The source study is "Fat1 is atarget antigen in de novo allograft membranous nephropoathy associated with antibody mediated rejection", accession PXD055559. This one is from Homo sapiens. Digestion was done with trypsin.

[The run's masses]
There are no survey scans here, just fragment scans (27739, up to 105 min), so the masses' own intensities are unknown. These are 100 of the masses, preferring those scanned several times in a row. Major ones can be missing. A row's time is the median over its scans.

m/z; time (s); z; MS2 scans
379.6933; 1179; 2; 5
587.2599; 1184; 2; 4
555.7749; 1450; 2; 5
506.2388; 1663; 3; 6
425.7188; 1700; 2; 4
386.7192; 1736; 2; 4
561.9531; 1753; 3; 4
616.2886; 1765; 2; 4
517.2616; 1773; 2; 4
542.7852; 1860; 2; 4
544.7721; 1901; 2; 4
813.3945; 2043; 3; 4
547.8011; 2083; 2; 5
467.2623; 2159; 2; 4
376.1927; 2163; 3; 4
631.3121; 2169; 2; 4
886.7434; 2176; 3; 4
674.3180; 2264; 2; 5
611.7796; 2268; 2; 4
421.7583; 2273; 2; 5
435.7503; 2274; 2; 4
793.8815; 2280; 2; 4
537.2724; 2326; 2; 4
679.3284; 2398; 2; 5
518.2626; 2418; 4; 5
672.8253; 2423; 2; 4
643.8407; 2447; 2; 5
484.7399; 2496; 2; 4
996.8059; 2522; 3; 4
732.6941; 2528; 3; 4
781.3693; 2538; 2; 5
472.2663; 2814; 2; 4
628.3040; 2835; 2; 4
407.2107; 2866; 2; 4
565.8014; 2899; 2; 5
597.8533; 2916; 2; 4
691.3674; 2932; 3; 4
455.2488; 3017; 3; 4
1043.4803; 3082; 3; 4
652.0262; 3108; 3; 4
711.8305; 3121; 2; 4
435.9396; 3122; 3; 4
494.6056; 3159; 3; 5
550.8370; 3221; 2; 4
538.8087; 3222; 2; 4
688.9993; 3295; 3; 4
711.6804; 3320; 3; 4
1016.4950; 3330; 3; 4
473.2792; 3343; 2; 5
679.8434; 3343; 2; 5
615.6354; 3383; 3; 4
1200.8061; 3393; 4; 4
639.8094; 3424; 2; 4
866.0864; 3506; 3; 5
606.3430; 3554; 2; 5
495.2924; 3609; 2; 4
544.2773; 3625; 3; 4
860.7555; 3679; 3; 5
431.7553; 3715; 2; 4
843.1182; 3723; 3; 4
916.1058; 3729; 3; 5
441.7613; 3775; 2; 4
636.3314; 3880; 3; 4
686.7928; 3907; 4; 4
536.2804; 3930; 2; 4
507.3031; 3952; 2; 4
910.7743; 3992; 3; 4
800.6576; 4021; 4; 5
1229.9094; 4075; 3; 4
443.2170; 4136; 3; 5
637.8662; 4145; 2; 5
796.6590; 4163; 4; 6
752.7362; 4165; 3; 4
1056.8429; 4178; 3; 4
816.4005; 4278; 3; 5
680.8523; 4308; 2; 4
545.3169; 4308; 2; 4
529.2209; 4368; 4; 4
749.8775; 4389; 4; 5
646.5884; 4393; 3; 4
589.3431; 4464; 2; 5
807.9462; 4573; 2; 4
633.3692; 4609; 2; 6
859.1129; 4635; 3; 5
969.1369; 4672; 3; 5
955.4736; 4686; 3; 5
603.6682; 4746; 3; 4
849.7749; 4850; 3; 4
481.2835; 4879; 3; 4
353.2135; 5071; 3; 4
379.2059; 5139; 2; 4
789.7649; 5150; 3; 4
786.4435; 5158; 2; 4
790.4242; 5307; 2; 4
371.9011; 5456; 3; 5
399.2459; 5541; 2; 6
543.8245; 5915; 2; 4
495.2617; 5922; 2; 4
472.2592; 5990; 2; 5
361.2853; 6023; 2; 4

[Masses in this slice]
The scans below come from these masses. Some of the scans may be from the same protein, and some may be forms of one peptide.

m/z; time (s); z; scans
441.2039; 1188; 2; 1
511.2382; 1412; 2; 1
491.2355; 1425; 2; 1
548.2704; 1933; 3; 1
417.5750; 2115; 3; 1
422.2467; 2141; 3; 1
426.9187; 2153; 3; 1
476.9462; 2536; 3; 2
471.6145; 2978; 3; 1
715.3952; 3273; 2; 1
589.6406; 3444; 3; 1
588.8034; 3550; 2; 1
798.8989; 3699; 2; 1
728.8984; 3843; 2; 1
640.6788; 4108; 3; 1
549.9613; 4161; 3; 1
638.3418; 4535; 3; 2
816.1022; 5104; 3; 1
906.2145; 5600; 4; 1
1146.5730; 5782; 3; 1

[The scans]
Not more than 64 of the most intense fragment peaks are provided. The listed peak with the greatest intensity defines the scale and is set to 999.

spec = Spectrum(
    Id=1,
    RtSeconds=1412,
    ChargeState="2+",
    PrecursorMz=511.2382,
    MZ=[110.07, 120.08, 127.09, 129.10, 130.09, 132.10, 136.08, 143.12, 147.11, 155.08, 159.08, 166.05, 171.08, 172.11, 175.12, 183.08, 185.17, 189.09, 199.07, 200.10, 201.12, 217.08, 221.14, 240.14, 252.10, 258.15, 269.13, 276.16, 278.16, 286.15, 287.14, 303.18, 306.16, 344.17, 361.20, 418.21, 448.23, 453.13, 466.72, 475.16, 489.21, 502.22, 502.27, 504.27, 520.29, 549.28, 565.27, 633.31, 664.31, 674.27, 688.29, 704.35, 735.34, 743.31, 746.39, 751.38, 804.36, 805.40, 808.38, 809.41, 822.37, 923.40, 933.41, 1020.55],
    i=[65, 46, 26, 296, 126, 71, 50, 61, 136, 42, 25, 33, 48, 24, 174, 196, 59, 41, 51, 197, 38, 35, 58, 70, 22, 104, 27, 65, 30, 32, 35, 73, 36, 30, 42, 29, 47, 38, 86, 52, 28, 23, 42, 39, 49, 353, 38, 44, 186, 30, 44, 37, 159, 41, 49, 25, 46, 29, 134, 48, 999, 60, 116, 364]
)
Rank 1: AQSADTSWR (firm, 99%)
Protein: Nestin (NES, P48681)
Explained peaks: internal SA = 159.08, internal TS-H2O = 171.08, a2+ = 172.11, y1+ = 175.12, b2-NH3+ = 183.08, internal TS = 189.09, internal DT-H2O = 199.07, b2+ = 200.10, internal DT = 217.08, b3-H2O+ = 269.13, b3+ = 287.14, y2-NH3+ = 344.17, y2+ = 361.20, y3+ = 448.23, y8-H2O++ = 466.72, y4+ = 549.28, y5+ = 664.31, y6+ = 735.34, y7-H2O+ = 804.36, y7+ = 822.37, y8-NH3+ = 933.41

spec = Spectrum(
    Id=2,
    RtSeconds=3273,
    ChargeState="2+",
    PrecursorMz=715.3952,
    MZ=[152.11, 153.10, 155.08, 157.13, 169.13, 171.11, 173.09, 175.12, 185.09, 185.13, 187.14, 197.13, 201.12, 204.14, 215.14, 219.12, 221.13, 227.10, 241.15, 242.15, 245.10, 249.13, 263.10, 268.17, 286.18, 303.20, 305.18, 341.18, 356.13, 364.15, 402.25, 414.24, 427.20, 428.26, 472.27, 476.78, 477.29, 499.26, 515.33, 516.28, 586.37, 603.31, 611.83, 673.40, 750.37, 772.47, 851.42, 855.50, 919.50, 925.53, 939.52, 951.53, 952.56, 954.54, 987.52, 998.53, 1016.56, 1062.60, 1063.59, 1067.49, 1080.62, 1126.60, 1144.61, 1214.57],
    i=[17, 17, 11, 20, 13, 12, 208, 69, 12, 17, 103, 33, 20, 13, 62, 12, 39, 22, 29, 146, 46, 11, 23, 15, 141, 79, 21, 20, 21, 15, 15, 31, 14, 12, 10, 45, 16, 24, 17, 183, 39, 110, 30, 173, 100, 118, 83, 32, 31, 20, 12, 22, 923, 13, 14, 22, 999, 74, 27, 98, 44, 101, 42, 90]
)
Rank 1: TALQPM(ox)VSALNIR (firm, 99%)
Protein: Uromodulin (UMOD, P07911)
Explained peaks: b2-H2O+ = 155.08, internal AL-CO = 157.13, b2+ = 173.09, y1+ = 175.12, internal AL = 185.13, internal LQ = 242.15, internal PM(ox) = 245.10, b3-H2O+ = 268.17, b3+ = 286.18, y3+ = 402.25, b4+ = 414.24, y4+ = 515.33, y5+ = 586.37, y6+ = 673.40, y7+ = 772.47, y8+ = 919.50, y9-CH4SO+ = 952.56, y9+ = 1016.56, y10-CH4SO+ = 1080.62, y10-H2O+ = 1126.60, y10+ = 1144.61

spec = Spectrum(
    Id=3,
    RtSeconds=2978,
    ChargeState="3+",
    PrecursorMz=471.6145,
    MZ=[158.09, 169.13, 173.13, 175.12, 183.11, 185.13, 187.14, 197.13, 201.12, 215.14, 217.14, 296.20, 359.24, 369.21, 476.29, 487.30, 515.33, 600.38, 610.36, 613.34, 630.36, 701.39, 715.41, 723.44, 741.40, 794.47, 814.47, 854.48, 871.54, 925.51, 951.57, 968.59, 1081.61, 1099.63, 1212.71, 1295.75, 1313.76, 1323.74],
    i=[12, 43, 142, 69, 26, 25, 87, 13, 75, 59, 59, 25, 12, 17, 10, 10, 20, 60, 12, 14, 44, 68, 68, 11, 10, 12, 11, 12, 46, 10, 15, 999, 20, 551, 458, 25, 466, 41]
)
Rank 1: VTIMPK(me2)DIQLAR (good, 90%)
Protein: Histone H3.3 (H3-3A, P84243) (or a close relative)
Explained peaks: y1-NH3+ = 158.09, a2+ = 173.13, y1+ = 175.12, b2-H2O+ = 183.11, internal LA = 185.13, internal TI-CO = 187.14, internal TI-H2O = 197.13, b2+ = 201.12, internal TI = 215.14, b3-H2O+ = 296.20, y3+ = 359.24, internal PK(me2)D = 369.21, y8-NH3++ = 476.29, y4+ = 487.30, y5+ = 600.38, internal PK(me2)DIQ = 610.36, y6+ = 715.41, internal PK(me2)DIQL = 723.44, y7+ = 871.54, y8-NH3+ = 951.57, y8+ = 968.59, y9+ = 1099.63, y10+ = 1212.71, y11-H2O+ = 1295.75, y11+ = 1313.76

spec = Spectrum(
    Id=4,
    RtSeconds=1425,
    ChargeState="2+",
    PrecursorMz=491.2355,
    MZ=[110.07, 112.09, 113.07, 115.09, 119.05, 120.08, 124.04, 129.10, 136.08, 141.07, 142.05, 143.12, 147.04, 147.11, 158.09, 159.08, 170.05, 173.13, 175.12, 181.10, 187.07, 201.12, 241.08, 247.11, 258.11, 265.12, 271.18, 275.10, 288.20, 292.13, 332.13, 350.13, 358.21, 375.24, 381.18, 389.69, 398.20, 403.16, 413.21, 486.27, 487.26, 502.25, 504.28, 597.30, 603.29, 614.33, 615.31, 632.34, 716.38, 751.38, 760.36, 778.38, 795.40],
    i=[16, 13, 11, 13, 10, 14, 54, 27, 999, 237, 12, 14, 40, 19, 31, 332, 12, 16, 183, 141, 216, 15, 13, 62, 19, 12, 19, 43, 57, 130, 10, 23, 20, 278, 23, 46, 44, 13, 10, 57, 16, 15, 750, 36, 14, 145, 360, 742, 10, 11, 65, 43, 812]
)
Rank 1: GEYQESLR (firm, 99%)
Protein: Nestin (NES, P48681)
Explained peaks: R-NH3 immonium = 112.09, Y immonium = 136.08, y1-NH3+ = 158.09, a2+ = 159.08, internal SL-CO = 173.13, y1+ = 175.12, b2+ = 187.07, internal SL = 201.12, internal QE = 258.11, y2-NH3+ = 271.18, y2+ = 288.20, internal YQ = 292.13, b3-H2O+ = 332.13, b3+ = 350.13, y3-NH3+ = 358.21, y3+ = 375.24, y6-NH3++ = 389.69, y6++ = 398.20, y4-H2O+ = 486.27, y4-NH3+ = 487.26, y4+ = 504.28, y5-H2O+ = 614.33, y5-NH3+ = 615.31, y5+ = 632.34, y6-NH3+ = 778.38, y6+ = 795.40

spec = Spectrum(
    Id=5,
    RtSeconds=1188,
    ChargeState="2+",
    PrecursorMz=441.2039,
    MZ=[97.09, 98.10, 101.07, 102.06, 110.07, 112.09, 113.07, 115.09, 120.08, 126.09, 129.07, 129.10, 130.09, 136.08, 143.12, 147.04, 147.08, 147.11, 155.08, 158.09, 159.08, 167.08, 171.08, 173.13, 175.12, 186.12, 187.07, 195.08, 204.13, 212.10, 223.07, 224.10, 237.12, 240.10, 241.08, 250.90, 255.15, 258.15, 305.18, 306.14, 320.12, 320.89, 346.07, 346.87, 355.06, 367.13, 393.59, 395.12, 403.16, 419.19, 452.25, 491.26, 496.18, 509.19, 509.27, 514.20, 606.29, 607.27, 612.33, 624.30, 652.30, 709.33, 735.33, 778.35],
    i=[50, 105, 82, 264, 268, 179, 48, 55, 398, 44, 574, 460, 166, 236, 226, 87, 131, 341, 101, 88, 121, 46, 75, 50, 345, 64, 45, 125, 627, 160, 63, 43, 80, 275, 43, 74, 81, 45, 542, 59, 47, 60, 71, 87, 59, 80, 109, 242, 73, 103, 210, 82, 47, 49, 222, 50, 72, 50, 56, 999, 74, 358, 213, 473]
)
Rank 1: EQDGFTGK (firm, 99%)
Protein: Nestin (NES, P48681)
Explained peaks: Q immonium = 101.07, a1+ = 102.06, F immonium = 120.08, y1-H2O+ = 129.10, y1-NH3+ = 130.09, y1+ = 147.11, internal TG = 159.08, y2-H2O+ = 186.12, y2+ = 204.13, b2-H2O+ = 240.10, b2-NH3+ = 241.08, y3+ = 305.18, internal GFT = 306.14, internal DGF = 320.12, y4+ = 452.25, y5-H2O+ = 491.26, y5+ = 509.27, y6-H2O+ = 606.29, y6-NH3+ = 607.27, y6+ = 624.30, y7-NH3+ = 735.33

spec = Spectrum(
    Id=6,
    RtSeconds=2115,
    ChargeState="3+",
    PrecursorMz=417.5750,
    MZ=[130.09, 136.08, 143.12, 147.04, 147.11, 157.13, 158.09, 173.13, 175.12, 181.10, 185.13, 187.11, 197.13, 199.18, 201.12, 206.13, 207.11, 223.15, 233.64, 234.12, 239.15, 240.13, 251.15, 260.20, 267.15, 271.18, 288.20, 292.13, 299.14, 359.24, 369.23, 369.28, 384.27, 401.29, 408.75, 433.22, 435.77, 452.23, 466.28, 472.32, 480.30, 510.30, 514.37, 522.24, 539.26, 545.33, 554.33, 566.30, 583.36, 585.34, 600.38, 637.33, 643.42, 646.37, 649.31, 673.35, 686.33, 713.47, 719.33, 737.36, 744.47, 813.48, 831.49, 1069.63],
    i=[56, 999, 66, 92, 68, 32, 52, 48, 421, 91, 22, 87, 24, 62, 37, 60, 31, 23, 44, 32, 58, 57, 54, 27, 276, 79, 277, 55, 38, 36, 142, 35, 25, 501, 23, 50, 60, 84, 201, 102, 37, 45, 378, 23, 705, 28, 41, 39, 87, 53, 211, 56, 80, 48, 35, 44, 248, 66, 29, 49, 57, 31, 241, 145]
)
Rank 1: YQKSTELLIR (firm, 99%)
Protein: Histone H3.3 (H3-3A, P84243) (or a close relative)
Explained peaks: Y immonium = 136.08, y1-NH3+ = 158.09, y1+ = 175.12, y2-NH3+ = 271.18, y2+ = 288.20, b2+ = 292.13, y3+ = 401.29, y8++ = 480.30, y4+ = 514.37, y5+ = 643.42, b6-H2O+ = 719.33, b6+ = 737.36, y6+ = 744.47, y7-H2O+ = 813.48, y7+ = 831.49, y9-H2O+ = 1069.63

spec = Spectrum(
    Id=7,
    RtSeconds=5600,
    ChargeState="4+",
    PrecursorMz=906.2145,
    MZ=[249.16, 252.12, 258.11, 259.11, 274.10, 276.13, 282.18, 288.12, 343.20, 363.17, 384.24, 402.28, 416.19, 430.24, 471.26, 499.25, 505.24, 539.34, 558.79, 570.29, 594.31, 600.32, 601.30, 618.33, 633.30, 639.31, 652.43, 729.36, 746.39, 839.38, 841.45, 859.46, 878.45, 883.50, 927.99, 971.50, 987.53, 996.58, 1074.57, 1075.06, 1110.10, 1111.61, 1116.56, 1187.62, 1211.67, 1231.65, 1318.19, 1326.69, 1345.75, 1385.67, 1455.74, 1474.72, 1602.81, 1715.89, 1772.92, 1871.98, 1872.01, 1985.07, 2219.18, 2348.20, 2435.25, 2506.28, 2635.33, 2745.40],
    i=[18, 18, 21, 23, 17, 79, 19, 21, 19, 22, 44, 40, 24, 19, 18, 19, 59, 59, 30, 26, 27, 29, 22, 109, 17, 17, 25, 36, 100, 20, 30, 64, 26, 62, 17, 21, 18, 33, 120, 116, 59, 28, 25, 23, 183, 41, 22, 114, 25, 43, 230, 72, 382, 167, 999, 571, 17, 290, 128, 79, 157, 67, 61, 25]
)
Rank 1: FQSAAIGALQEASEAYLVGLFEDTNLC(cam)AIHAK(me)R(me) (good, 85%) or something else (speculative, 15%)
Protein: Histone H3.3 (H3-3A, P84243)
Explained peaks: internal QE = 258.11, b2-NH3+ = 259.11, b2+ = 276.13, internal EAS = 288.12, internal SAAI = 343.20, b3+ = 363.17, y3+ = 402.28, b4-H2O+ = 416.19, b5+ = 505.24, y4+ = 539.34, b6-H2O+ = 600.32, b6-NH3+ = 601.30, b6+ = 618.33, y5+ = 652.43, b8-NH3+ = 729.36, b8+ = 746.39, b9-H2O+ = 841.45, b9+ = 859.46, y15-NH3++ = 878.45, y7+ = 883.50, y16-NH3++ = 927.99, b10+ = 987.53, y8+ = 996.58, y18++ = 1074.57, y19++ = 1110.10, b11+ = 1116.56, b12+ = 1187.62, y10+ = 1211.67, y23++ = 1318.19, y11+ = 1326.69, b14-H2O+ = 1385.67, y12+ = 1455.74, b15+ = 1474.72, y13+ = 1602.81, y14+ = 1715.89, y15+ = 1772.92, y16+ = 1871.98, y17+ = 1985.07, y19+ = 2219.18, y20+ = 2348.20, y21+ = 2435.25, y22+ = 2506.28, y23+ = 2635.33, y24-H2O+ = 2745.40

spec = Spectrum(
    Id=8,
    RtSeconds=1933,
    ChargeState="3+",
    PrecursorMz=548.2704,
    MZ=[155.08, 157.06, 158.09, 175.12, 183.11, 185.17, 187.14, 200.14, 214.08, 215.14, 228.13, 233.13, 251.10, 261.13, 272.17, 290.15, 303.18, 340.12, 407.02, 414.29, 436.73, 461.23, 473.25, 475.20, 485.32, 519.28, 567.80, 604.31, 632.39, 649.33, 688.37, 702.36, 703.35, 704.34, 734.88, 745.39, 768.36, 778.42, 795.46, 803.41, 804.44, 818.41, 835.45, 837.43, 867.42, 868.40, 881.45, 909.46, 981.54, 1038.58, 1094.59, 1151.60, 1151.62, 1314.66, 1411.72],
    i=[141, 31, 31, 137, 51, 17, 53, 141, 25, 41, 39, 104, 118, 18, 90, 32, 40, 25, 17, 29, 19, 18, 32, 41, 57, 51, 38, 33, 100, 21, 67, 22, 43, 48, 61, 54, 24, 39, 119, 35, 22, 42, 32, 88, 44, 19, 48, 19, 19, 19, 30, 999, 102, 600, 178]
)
Rank 1: SSGPYGGGGQYFAK(me)PR (good, 90%)
Protein: Heterogeneous nuclear ribonucleoprotein A1 (HNRNPA1, P09651)
Explained peaks: internal GP = 155.08, b2-H2O+ = 157.06, y1-NH3+ = 158.09, y1+ = 175.12, b3-H2O+ = 214.08, internal PY-CO = 233.13, internal PY = 261.13, y2+ = 272.17, y3+ = 414.29, y4+ = 485.32, y9++ = 519.28, y5+ = 632.39, y12-NH3++ = 649.33, y14++ = 734.88, y6+ = 795.46, y10+ = 1094.59, y11+ = 1151.60, y12+ = 1314.66, y13+ = 1411.72

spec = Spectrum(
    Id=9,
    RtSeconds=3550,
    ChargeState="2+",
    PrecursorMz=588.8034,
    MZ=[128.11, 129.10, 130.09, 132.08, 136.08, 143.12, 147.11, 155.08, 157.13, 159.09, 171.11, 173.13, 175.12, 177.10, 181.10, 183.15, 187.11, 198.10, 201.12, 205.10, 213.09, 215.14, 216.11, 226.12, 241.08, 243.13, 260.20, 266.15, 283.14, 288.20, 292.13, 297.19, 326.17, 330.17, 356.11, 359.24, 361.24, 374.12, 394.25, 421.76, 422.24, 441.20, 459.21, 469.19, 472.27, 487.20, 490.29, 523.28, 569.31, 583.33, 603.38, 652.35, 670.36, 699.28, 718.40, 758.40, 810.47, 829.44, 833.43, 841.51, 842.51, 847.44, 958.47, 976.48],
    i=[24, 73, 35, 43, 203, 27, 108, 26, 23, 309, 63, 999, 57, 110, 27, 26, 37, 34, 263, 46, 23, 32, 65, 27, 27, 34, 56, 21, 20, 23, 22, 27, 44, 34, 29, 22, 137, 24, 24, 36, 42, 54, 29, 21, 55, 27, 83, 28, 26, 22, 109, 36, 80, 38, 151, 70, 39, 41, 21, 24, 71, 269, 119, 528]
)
Rank 1: SLEEDLETLK (firm, 99%)
Protein: Nestin (NES, P48681)
Explained peaks: y1-H2O+ = 129.10, y1-NH3+ = 130.09, y1+ = 147.11, a2+ = 173.13, b2+ = 201.12, internal TL = 215.14, internal LE = 243.13, y2+ = 260.20, b3+ = 330.17, internal EED-H2O = 356.11, y3+ = 361.24, internal EED = 374.12, b4-H2O+ = 441.20, b4+ = 459.21, y4-H2O+ = 472.27, internal LEED = 487.20, y4+ = 490.29, y5+ = 603.38, y6+ = 718.40, y7-H2O+ = 829.44, y7+ = 847.44, y8-H2O+ = 958.47, y8+ = 976.48

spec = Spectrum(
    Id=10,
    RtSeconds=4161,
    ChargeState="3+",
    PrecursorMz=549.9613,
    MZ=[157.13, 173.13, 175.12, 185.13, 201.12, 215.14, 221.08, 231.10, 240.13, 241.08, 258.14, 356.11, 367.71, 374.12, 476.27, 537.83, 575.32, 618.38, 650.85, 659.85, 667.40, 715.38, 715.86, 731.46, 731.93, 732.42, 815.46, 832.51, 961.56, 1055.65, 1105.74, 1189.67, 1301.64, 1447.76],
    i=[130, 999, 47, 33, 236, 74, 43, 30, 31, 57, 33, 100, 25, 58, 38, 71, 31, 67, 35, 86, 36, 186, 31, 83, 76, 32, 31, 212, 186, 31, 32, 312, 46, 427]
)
Relative to scan 9, this peptide measures about 471.27 Da heavier. Shared peaks include scan 9's b2+. Moved by the same mass: scan 9's y1+ to 618.38 (y5+ here), y2+ to 731.46 (y6+ here), y3+ to 832.51 (y7+ here), y4+ to 961.56 (y8+ here), y6+ to 1189.67 (y10+ here).
Rank 1: SLEEDLETLK(me)SLEK (good, 90%)
Protein: Nestin (NES, P48681)
Explained peaks: a2+ = 173.13, b2+ = 201.12, internal TL = 215.14, internal ET = 231.10, y2-H2O+ = 258.14, internal EED-H2O = 356.11, internal EED = 374.12, y4+ = 476.27, y9++ = 537.83, y5+ = 618.38, y11-H2O++ = 650.85, y11++ = 659.85, y12-H2O++ = 715.38, y12-NH3++ = 715.86, y6+ = 731.46, y7+ = 832.51, y8+ = 961.56, y10+ = 1189.67, y12+ = 1447.76

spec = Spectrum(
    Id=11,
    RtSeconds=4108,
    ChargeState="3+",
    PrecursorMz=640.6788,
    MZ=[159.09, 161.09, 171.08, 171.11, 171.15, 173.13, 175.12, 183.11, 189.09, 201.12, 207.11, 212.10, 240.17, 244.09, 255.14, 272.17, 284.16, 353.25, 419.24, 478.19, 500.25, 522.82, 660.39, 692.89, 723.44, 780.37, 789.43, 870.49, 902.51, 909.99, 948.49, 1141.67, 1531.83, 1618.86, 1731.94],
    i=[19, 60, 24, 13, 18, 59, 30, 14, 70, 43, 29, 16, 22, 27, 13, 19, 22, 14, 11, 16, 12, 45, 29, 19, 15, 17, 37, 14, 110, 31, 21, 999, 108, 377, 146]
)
Rank 1: TSLSFQDPK(me)LELQFPR (good, 90%)
Protein: Nestin (NES, P48681)
Explained peaks: a2+ = 161.09, b2-H2O+ = 171.08, internal SL-CO = 173.13, y1+ = 175.12, internal SL-H2O = 183.11, b2+ = 189.09, internal SL = 201.12, internal PK(me) = 240.17, internal QD = 244.09, y2-NH3+ = 255.14, y2+ = 272.17, b3-H2O+ = 284.16, internal PK(me)L = 353.25, y3+ = 419.24, internal SFQD = 478.19, y8++ = 522.82, y5+ = 660.39, y11++ = 692.89, internal PK(me)LELQ = 723.44, y6+ = 789.43, y7+ = 902.51, y15++ = 909.99, y9+ = 1141.67, y12+ = 1531.83, y13+ = 1618.86, y14+ = 1731.94

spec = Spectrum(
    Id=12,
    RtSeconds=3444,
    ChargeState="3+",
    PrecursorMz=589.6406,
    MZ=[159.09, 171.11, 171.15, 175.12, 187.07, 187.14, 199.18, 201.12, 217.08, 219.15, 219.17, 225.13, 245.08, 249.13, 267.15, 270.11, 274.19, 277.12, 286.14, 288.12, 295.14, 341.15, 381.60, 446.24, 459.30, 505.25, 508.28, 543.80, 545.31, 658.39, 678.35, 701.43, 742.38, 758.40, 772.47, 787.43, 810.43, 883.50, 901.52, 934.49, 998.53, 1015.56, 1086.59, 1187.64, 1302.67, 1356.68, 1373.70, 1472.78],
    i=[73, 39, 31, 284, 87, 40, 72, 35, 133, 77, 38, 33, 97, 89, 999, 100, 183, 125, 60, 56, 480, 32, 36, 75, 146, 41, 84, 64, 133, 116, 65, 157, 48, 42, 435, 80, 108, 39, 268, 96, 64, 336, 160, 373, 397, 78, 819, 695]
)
Rank 1: FFVADTANEALEAAK(me)R (good, 85%) or something else (speculative, 15%)
Protein: Succinate--CoA ligase [GDP-forming] subunit beta, mitochondrial (SUCLG2, Q96I99)
Explained peaks: internal VA = 171.11, y1+ = 175.12, internal AD = 187.07, internal DT = 217.08, a2+ = 267.15, internal ADT-H2O = 270.11, internal VAD = 286.14, internal ADT = 288.12, b2+ = 295.14, y4+ = 459.30, y9++ = 508.28, y10++ = 543.80, y13-H2O++ = 678.35, y6+ = 701.43, y7+ = 772.47, y15++ = 810.43, y8-H2O+ = 883.50, y8+ = 901.52, y9-NH3+ = 998.53, y9+ = 1015.56, y10+ = 1086.59, y11+ = 1187.64, y12+ = 1302.67, y13-NH3+ = 1356.68, y13+ = 1373.70, y14+ = 1472.78

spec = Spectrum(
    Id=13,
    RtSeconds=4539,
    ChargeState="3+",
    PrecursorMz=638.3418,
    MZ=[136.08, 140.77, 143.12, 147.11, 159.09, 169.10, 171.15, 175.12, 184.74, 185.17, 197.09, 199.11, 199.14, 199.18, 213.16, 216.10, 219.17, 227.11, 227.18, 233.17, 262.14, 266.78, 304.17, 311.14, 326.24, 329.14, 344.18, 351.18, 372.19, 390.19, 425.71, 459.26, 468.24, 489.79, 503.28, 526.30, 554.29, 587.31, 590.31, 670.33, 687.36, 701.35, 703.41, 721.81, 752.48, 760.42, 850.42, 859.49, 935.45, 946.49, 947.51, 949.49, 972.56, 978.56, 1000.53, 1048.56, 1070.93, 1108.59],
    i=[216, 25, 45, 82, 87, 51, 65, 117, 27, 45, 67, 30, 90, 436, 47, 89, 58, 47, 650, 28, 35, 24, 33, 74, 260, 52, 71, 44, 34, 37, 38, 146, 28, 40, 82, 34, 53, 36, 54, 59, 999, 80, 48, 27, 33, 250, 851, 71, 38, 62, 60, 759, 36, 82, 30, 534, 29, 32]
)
Rank 1: unknown
Some peaks fit a peptide that may have been co-isolated: LLVVYPWTQR (2+, m/z 637.87): y1+ = 175.12, b2+ = 227.18, b3+ = 326.24, y5+ = 687.36, y6+ = 850.42, y7+ = 949.49, b8+ = 972.56, y8+ = 1048.56

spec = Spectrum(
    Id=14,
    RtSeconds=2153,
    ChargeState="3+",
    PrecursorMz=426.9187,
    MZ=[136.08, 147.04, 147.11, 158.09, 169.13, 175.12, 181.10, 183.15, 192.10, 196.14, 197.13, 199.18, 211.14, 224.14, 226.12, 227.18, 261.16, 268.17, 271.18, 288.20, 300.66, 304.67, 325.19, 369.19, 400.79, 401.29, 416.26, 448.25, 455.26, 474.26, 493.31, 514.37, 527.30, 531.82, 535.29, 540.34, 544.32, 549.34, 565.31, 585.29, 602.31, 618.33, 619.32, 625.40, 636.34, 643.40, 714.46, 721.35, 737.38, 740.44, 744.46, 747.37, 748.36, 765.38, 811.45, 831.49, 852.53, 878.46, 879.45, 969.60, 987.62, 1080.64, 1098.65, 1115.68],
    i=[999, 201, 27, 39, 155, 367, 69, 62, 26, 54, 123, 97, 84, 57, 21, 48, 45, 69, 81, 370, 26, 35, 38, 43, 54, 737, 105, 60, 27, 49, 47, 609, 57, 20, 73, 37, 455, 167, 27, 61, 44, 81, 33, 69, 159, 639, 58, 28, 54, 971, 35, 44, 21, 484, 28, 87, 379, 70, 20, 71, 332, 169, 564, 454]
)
Against scan 6, the neutral mass is about 28.03 Da heavier. The peaks in common include scan 6's y1+, y2+, y3+, y4+, y6+ and y7+. Moved by the same mass: scan 6's b6+ to 765.38.
Rank 1: YQK(me2)STELLIR (good, 90%)
Protein: Histone H3.3 (H3-3A, P84243) (or a close relative)
Explained peaks: Y immonium = 136.08, y1-NH3+ = 158.09, y1+ = 175.12, internal LL-CO = 199.18, internal LL = 227.18, y2-NH3+ = 271.18, y2+ = 288.20, y3+ = 401.29, b3+ = 448.25, y4+ = 514.37, b4+ = 535.29, y9-H2O++ = 549.34, b5-H2O+ = 618.33, y5-H2O+ = 625.40, b5+ = 636.34, a6+ = 737.38, y6+ = 744.46, b6-H2O+ = 747.37, b6+ = 765.38, y7+ = 831.49, b7+ = 878.46, y8-H2O+ = 969.60, y8+ = 987.62, y9-NH3+ = 1098.65, y9+ = 1115.68

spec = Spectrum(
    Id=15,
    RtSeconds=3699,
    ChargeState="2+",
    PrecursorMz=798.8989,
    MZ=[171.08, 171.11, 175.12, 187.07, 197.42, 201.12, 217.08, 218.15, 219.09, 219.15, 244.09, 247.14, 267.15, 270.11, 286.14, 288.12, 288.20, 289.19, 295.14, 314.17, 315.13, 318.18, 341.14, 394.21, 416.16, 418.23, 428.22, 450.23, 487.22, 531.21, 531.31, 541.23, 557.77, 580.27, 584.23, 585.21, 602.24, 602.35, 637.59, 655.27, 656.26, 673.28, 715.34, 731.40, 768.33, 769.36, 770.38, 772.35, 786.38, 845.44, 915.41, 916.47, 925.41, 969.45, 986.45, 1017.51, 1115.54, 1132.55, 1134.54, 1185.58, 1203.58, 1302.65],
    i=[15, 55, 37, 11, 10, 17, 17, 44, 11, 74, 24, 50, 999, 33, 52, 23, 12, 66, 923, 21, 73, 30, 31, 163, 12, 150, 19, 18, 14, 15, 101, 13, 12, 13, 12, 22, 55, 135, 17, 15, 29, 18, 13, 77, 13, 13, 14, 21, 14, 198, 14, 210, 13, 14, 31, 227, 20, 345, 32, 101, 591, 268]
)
Against scan 12, this peptide measures about 170.12 Da lighter. Shared peaks include scan 12's b2+. Moved by the same mass: scan 12's y4+ to 289.19 (y3+ here), y6+ to 531.31 (y5+ here), y7+ to 602.35 (y6+ here), y8+ to 731.40 (y7+ here), y9+ to 845.44 (y8+ here).
Rank 1: FFVADTANEALEAAK (firm, 99%)
Protein: Succinate--CoA ligase [GDP-forming] subunit beta, mitochondrial (SUCLG2, Q96I99)
Explained peaks: internal VA = 171.11, internal AD = 187.07, y2-NH3+ = 201.12, internal DT = 217.08, y2+ = 218.15, internal FV-CO = 219.15, internal NE = 244.09, internal FV = 247.14, a2+ = 267.15, internal ADT-H2O = 270.11, internal VAD = 286.14, internal ADT = 288.12, y3+ = 289.19, b2+ = 295.14, internal EAL = 314.17, internal ANE = 315.13, internal FVA = 318.18, b3+ = 394.21, y4+ = 418.23, internal NEAL = 428.22, y9-NH3++ = 450.23, y5+ = 531.31, y11-H2O++ = 557.77, b5+ = 580.27, y6+ = 602.35, y7+ = 731.40, y8+ = 845.44, y9+ = 916.47, y10+ = 1017.51, y11+ = 1132.55, y12-H2O+ = 1185.58, y12+ = 1203.58, y13+ = 1302.65

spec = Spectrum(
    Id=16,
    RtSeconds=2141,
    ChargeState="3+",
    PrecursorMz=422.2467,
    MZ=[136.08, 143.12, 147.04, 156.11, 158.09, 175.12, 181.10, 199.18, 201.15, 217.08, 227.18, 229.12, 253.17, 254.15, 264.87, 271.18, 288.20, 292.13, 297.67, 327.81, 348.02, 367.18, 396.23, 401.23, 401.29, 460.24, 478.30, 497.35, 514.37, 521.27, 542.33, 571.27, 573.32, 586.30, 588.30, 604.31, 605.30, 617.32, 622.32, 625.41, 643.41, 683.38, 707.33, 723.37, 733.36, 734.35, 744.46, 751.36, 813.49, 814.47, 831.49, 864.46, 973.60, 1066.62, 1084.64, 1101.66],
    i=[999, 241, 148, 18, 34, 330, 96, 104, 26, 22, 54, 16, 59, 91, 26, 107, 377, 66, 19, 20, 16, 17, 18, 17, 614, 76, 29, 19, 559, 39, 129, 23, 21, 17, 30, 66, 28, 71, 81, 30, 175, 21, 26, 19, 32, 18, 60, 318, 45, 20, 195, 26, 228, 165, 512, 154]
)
Against scan 6, the neutral mass is about 14.02 Da heavier. The peaks in common include that scan's b2+, y1+, y2+, y3+, y4+, y5+, y6+ and y7+. Shifted by that mass: that scan's b6+ to 751.36.
Rank 1: YQK(me)STELLIR (good, 90%)
Protein: Histone H3.3 (H3-3A, P84243) (or a close relative)
Explained peaks: Y immonium = 136.08, y1-NH3+ = 158.09, y1+ = 175.12, internal LL-CO = 199.18, y3++ = 201.15, internal LL = 227.18, y2-NH3+ = 271.18, y2+ = 288.20, b2+ = 292.13, b6-H2O++ = 367.18, y3+ = 401.29, internal K(me)STE = 460.24, y8-H2O++ = 478.30, y4-NH3+ = 497.35, y4+ = 514.37, b4+ = 521.27, y9-H2O++ = 542.33, b5-H2O+ = 604.31, b5+ = 622.32, y5-H2O+ = 625.41, y5+ = 643.41, a6+ = 723.37, y6+ = 744.46, b6+ = 751.36, y7-H2O+ = 813.49, y7-NH3+ = 814.47, y7+ = 831.49, y8+ = 973.60, y9-NH3+ = 1084.64, y9+ = 1101.66

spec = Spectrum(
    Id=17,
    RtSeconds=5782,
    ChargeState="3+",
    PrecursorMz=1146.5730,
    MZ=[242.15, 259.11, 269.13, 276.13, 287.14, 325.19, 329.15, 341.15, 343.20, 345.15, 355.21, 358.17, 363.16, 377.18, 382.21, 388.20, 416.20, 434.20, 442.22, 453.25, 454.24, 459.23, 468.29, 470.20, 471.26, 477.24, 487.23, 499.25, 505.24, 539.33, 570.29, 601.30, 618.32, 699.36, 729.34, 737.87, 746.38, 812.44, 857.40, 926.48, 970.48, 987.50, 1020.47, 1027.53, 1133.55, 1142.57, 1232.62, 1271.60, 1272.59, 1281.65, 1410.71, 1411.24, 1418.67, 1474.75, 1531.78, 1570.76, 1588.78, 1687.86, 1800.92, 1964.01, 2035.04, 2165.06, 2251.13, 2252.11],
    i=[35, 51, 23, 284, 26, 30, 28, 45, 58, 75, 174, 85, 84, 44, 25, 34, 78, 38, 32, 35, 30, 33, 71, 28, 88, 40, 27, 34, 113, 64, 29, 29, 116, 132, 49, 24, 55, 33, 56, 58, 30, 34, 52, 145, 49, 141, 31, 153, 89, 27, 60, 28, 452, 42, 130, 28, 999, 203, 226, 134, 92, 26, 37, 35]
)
Against scan 7, the neutral mass is about 184.13 Da lighter. The peaks in common include that scan's b2+, b3+, b5+, b6+ and b8+. Moved by the same mass: that scan's y4+ to 355.21 (y3+ here), y5+ to 468.29 (y4+ here), y7+ to 699.36 (y6+ here), y8+ to 812.44 (y7+ here), y10+ to 1027.53 (y9+ here).
Rank 1: FQSAAIGALQEASEAYLVGLFEDTNLC(cam)AIHAK (firm, 99%)
Protein: Histone H3.3 (H3-3A, P84243)
Explained peaks: internal LQ = 242.15, b2-NH3+ = 259.11, internal QSA-H2O = 269.13, b2+ = 276.13, internal QSA = 287.14, internal QEA = 329.15, internal SAAI = 343.20, b3-H2O+ = 345.15, y3+ = 355.21, internal QSAA = 358.17, b3+ = 363.16, b4-H2O+ = 416.20, b4+ = 434.20, y4+ = 468.29, a5+ = 477.24, b5-H2O+ = 487.23, b5+ = 505.24, y5+ = 539.33, b6-NH3+ = 601.30, b6+ = 618.32, y6+ = 699.36, b8-NH3+ = 729.34, b8+ = 746.38, y7+ = 812.44, y8+ = 926.48, b10-NH3+ = 970.48, y9+ = 1027.53, y10+ = 1142.57, y11+ = 1271.60, y26++ = 1410.71, y12+ = 1418.67, y13+ = 1531.78, y14-H2O+ = 1570.76, y14+ = 1588.78, y15+ = 1687.86, y16+ = 1800.92, y17+ = 1964.01, y18+ = 2035.04, y20+ = 2251.13

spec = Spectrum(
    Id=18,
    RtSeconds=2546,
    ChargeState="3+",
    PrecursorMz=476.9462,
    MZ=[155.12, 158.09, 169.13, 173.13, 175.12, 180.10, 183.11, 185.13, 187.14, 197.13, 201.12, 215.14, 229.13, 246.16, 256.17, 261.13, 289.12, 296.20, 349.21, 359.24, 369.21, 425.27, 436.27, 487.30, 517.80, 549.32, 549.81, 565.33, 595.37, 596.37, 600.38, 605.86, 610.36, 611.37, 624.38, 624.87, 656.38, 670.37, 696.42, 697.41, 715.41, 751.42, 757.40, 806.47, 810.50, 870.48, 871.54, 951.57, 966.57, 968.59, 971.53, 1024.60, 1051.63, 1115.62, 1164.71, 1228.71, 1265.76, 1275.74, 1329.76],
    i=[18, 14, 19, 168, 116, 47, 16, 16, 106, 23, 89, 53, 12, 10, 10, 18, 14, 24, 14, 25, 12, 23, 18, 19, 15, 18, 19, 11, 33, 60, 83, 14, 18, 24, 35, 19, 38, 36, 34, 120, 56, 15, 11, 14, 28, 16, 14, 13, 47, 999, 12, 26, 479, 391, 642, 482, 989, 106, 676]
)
Relative to scan 3, this peptide measures about 16.00 Da heavier. Recurring here: scan 3's b2+, y1+, y3+, y4+, y5+, y6+, y7+ and y8+. Moved by the same mass: scan 3's y9+ to 1115.62, y10+ to 1228.71, y11+ to 1329.76.
Rank 1: VTIM(ox)PK(me2)DIQLAR (good, 85%) or something else (speculative, 15%)
Protein: Histone H3.3 (H3-3A, P84243) (or a close relative)
Explained peaks: y1-NH3+ = 158.09, a2+ = 173.13, y1+ = 175.12, b2-H2O+ = 183.11, internal LA = 185.13, internal TI-CO = 187.14, internal TI-H2O = 197.13, b2+ = 201.12, internal TI = 215.14, y2-NH3+ = 229.13, y2+ = 246.16, internal IM(ox) = 261.13, b3-H2O+ = 296.20, y3+ = 359.24, internal PK(me2)D = 369.21, y7++ = 436.27, y4+ = 487.30, y9-H2O++ = 549.32, y9-NH3++ = 549.81, y5+ = 600.38, y10-H2O++ = 605.86, internal PK(me2)DIQ = 610.36, y11-H2O++ = 656.38, b6-H2O+ = 696.42, y6+ = 715.41, y7+ = 871.54, y8-NH3+ = 951.57, y8+ = 968.59, y9-CH4SO+ = 1051.63, y9+ = 1115.62, y10-CH4SO+ = 1164.71, y10+ = 1228.71, y11-CH4SO+ = 1265.76, y11+ = 1329.76

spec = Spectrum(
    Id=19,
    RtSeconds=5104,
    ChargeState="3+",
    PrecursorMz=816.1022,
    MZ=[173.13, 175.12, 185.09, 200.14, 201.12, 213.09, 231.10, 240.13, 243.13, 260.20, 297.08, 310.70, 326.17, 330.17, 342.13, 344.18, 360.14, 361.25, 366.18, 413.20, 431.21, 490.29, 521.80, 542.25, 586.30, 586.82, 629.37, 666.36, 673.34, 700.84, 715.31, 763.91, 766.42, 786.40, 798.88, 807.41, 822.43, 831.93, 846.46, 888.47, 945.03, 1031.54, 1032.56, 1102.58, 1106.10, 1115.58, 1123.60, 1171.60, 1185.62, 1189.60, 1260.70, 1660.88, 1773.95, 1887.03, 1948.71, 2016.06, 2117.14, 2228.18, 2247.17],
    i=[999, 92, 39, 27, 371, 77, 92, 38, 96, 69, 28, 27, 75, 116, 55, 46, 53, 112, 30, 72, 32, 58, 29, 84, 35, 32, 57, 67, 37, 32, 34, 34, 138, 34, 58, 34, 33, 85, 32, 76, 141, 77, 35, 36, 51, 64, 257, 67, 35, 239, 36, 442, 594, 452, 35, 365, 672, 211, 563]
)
Rank 1: SLETEILESLK(me)SAGQENLETLK (good, 90%)
Protein: Nestin (NES, P48681)
Explained peaks: a2+ = 173.13, b2+ = 201.12, internal ET-H2O = 213.09, internal ET = 231.10, internal LE = 243.13, y2+ = 260.20, b3+ = 330.17, internal ETE-H2O = 342.13, internal LET = 344.18, internal ETE = 360.14, y3+ = 361.25, b4-H2O+ = 413.20, b4+ = 431.21, y4+ = 490.29, b5-H2O+ = 542.25, y11-H2O++ = 586.30, y12++ = 666.36, b6+ = 673.34, y14++ = 766.42, y15-NH3++ = 822.43, y7+ = 846.46, y9+ = 1031.54, y10+ = 1102.58, b10+ = 1115.58, y20++ = 1123.60, y11-H2O+ = 1171.60, y11+ = 1189.60, y15+ = 1660.88, y16+ = 1773.95, y17+ = 1887.03, y18+ = 2016.06, y19+ = 2117.14, y20-H2O+ = 2228.18

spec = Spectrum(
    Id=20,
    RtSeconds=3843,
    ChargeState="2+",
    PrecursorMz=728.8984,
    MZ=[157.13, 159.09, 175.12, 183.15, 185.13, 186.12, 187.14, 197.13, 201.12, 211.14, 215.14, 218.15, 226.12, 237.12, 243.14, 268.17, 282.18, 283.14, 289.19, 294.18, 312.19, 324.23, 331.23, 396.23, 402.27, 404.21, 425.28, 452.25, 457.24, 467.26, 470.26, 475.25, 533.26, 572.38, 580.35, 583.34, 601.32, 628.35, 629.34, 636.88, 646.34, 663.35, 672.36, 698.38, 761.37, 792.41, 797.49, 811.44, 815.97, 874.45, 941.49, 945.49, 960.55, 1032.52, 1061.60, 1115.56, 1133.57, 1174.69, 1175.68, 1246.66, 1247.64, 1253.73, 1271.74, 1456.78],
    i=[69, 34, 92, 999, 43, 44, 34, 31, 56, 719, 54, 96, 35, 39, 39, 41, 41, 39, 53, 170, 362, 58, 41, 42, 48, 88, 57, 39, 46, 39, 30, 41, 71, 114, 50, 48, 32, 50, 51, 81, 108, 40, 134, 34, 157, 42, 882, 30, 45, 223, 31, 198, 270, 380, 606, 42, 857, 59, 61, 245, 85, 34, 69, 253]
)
Rank 1: LPITSAIDLEDAAK (firm, 99%)
Protein: Succinate--CoA ligase [GDP-forming] subunit beta, mitochondrial (SUCLG2, Q96I99)
Explained peaks: internal AI-CO = 157.13, a2+ = 183.15, internal AI = 185.13, internal IT-CO = 187.14, internal IT-H2O = 197.13, y2-NH3+ = 201.12, b2+ = 211.14, internal IT = 215.14, y2+ = 218.15, internal LE = 243.14, y3+ = 289.19, internal PIT-H2O = 294.18, internal PIT = 312.19, b3+ = 324.23, y4+ = 404.21, b4+ = 425.28, internal PITSA = 470.26, y5+ = 533.26, b6+ = 583.34, y6+ = 646.34, y13-H2O++ = 663.35, y13++ = 672.36, y7+ = 761.37, b8+ = 811.44, y8+ = 874.45, y9+ = 945.49, y10+ = 1032.52, y11-H2O+ = 1115.56, y11+ = 1133.57, y12+ = 1246.66, parent+ = 1456.78

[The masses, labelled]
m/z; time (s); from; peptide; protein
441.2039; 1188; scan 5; EQDGFTGK; NES
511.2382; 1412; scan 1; AQSADTSWR; NES
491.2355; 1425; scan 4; GEYQESLR; NES
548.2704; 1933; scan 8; SSGPYGGGGQYFAK(me)PR; HNRNPA1
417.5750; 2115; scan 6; YQKSTELLIR; H3-3A (or a close relative)
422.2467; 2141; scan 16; YQK(me)STELLIR; H3-3A (or a close relative)
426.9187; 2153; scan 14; YQK(me2)STELLIR; H3-3A (or a close relative)
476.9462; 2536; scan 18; VTIM(ox)PK(me2)DIQLAR; H3-3A (or a close relative)
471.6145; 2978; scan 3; VTIMPK(me2)DIQLAR; H3-3A (or a close relative)
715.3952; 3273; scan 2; TALQPM(ox)VSALNIR; UMOD
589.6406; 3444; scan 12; FFVADTANEALEAAK(me)R; SUCLG2
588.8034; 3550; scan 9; SLEEDLETLK; NES
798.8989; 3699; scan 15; FFVADTANEALEAAK; SUCLG2
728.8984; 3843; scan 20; LPITSAIDLEDAAK; SUCLG2
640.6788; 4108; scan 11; TSLSFQDPK(me)LELQFPR; NES
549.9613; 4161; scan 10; SLEEDLETLK(me)SLEK; NES
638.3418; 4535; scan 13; unassigned; -
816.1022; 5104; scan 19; SLETEILESLK(me)SAGQENLETLK; NES
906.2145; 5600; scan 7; FQSAAIGALQEASEAYLVGLFEDTNLC(cam)AIHAK(me)R(me); H3-3A
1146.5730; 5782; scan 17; FQSAAIGALQEASEAYLVGLFEDTNLC(cam)AIHAK; H3-3A

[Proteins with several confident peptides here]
- Scans 1, 4, 5, 9, 10, 11 and 19: 7 peptides of Nestin (NES, P48681). These scans cover residues 45-53, 322-337, 578-591, 820-841, 926-933 and 984-991 of its 1621 residues.
- Scans 3, 6, 7, 14, 16, 17 and 18: 4 peptides of Histone H3.3 (H3-3A, P84243). These scans cover residues 55-64 and 85-129 of its 136 residues. 2 of the peptides could also come from a close relative.
- Scans 12, 15 and 20: 3 peptides of Succinate--CoA ligase [GDP-forming] subunit beta, mitochondrial (SUCLG2, Q96I99). These scans cover residues 59-74 and 410-423 of its 432 residues.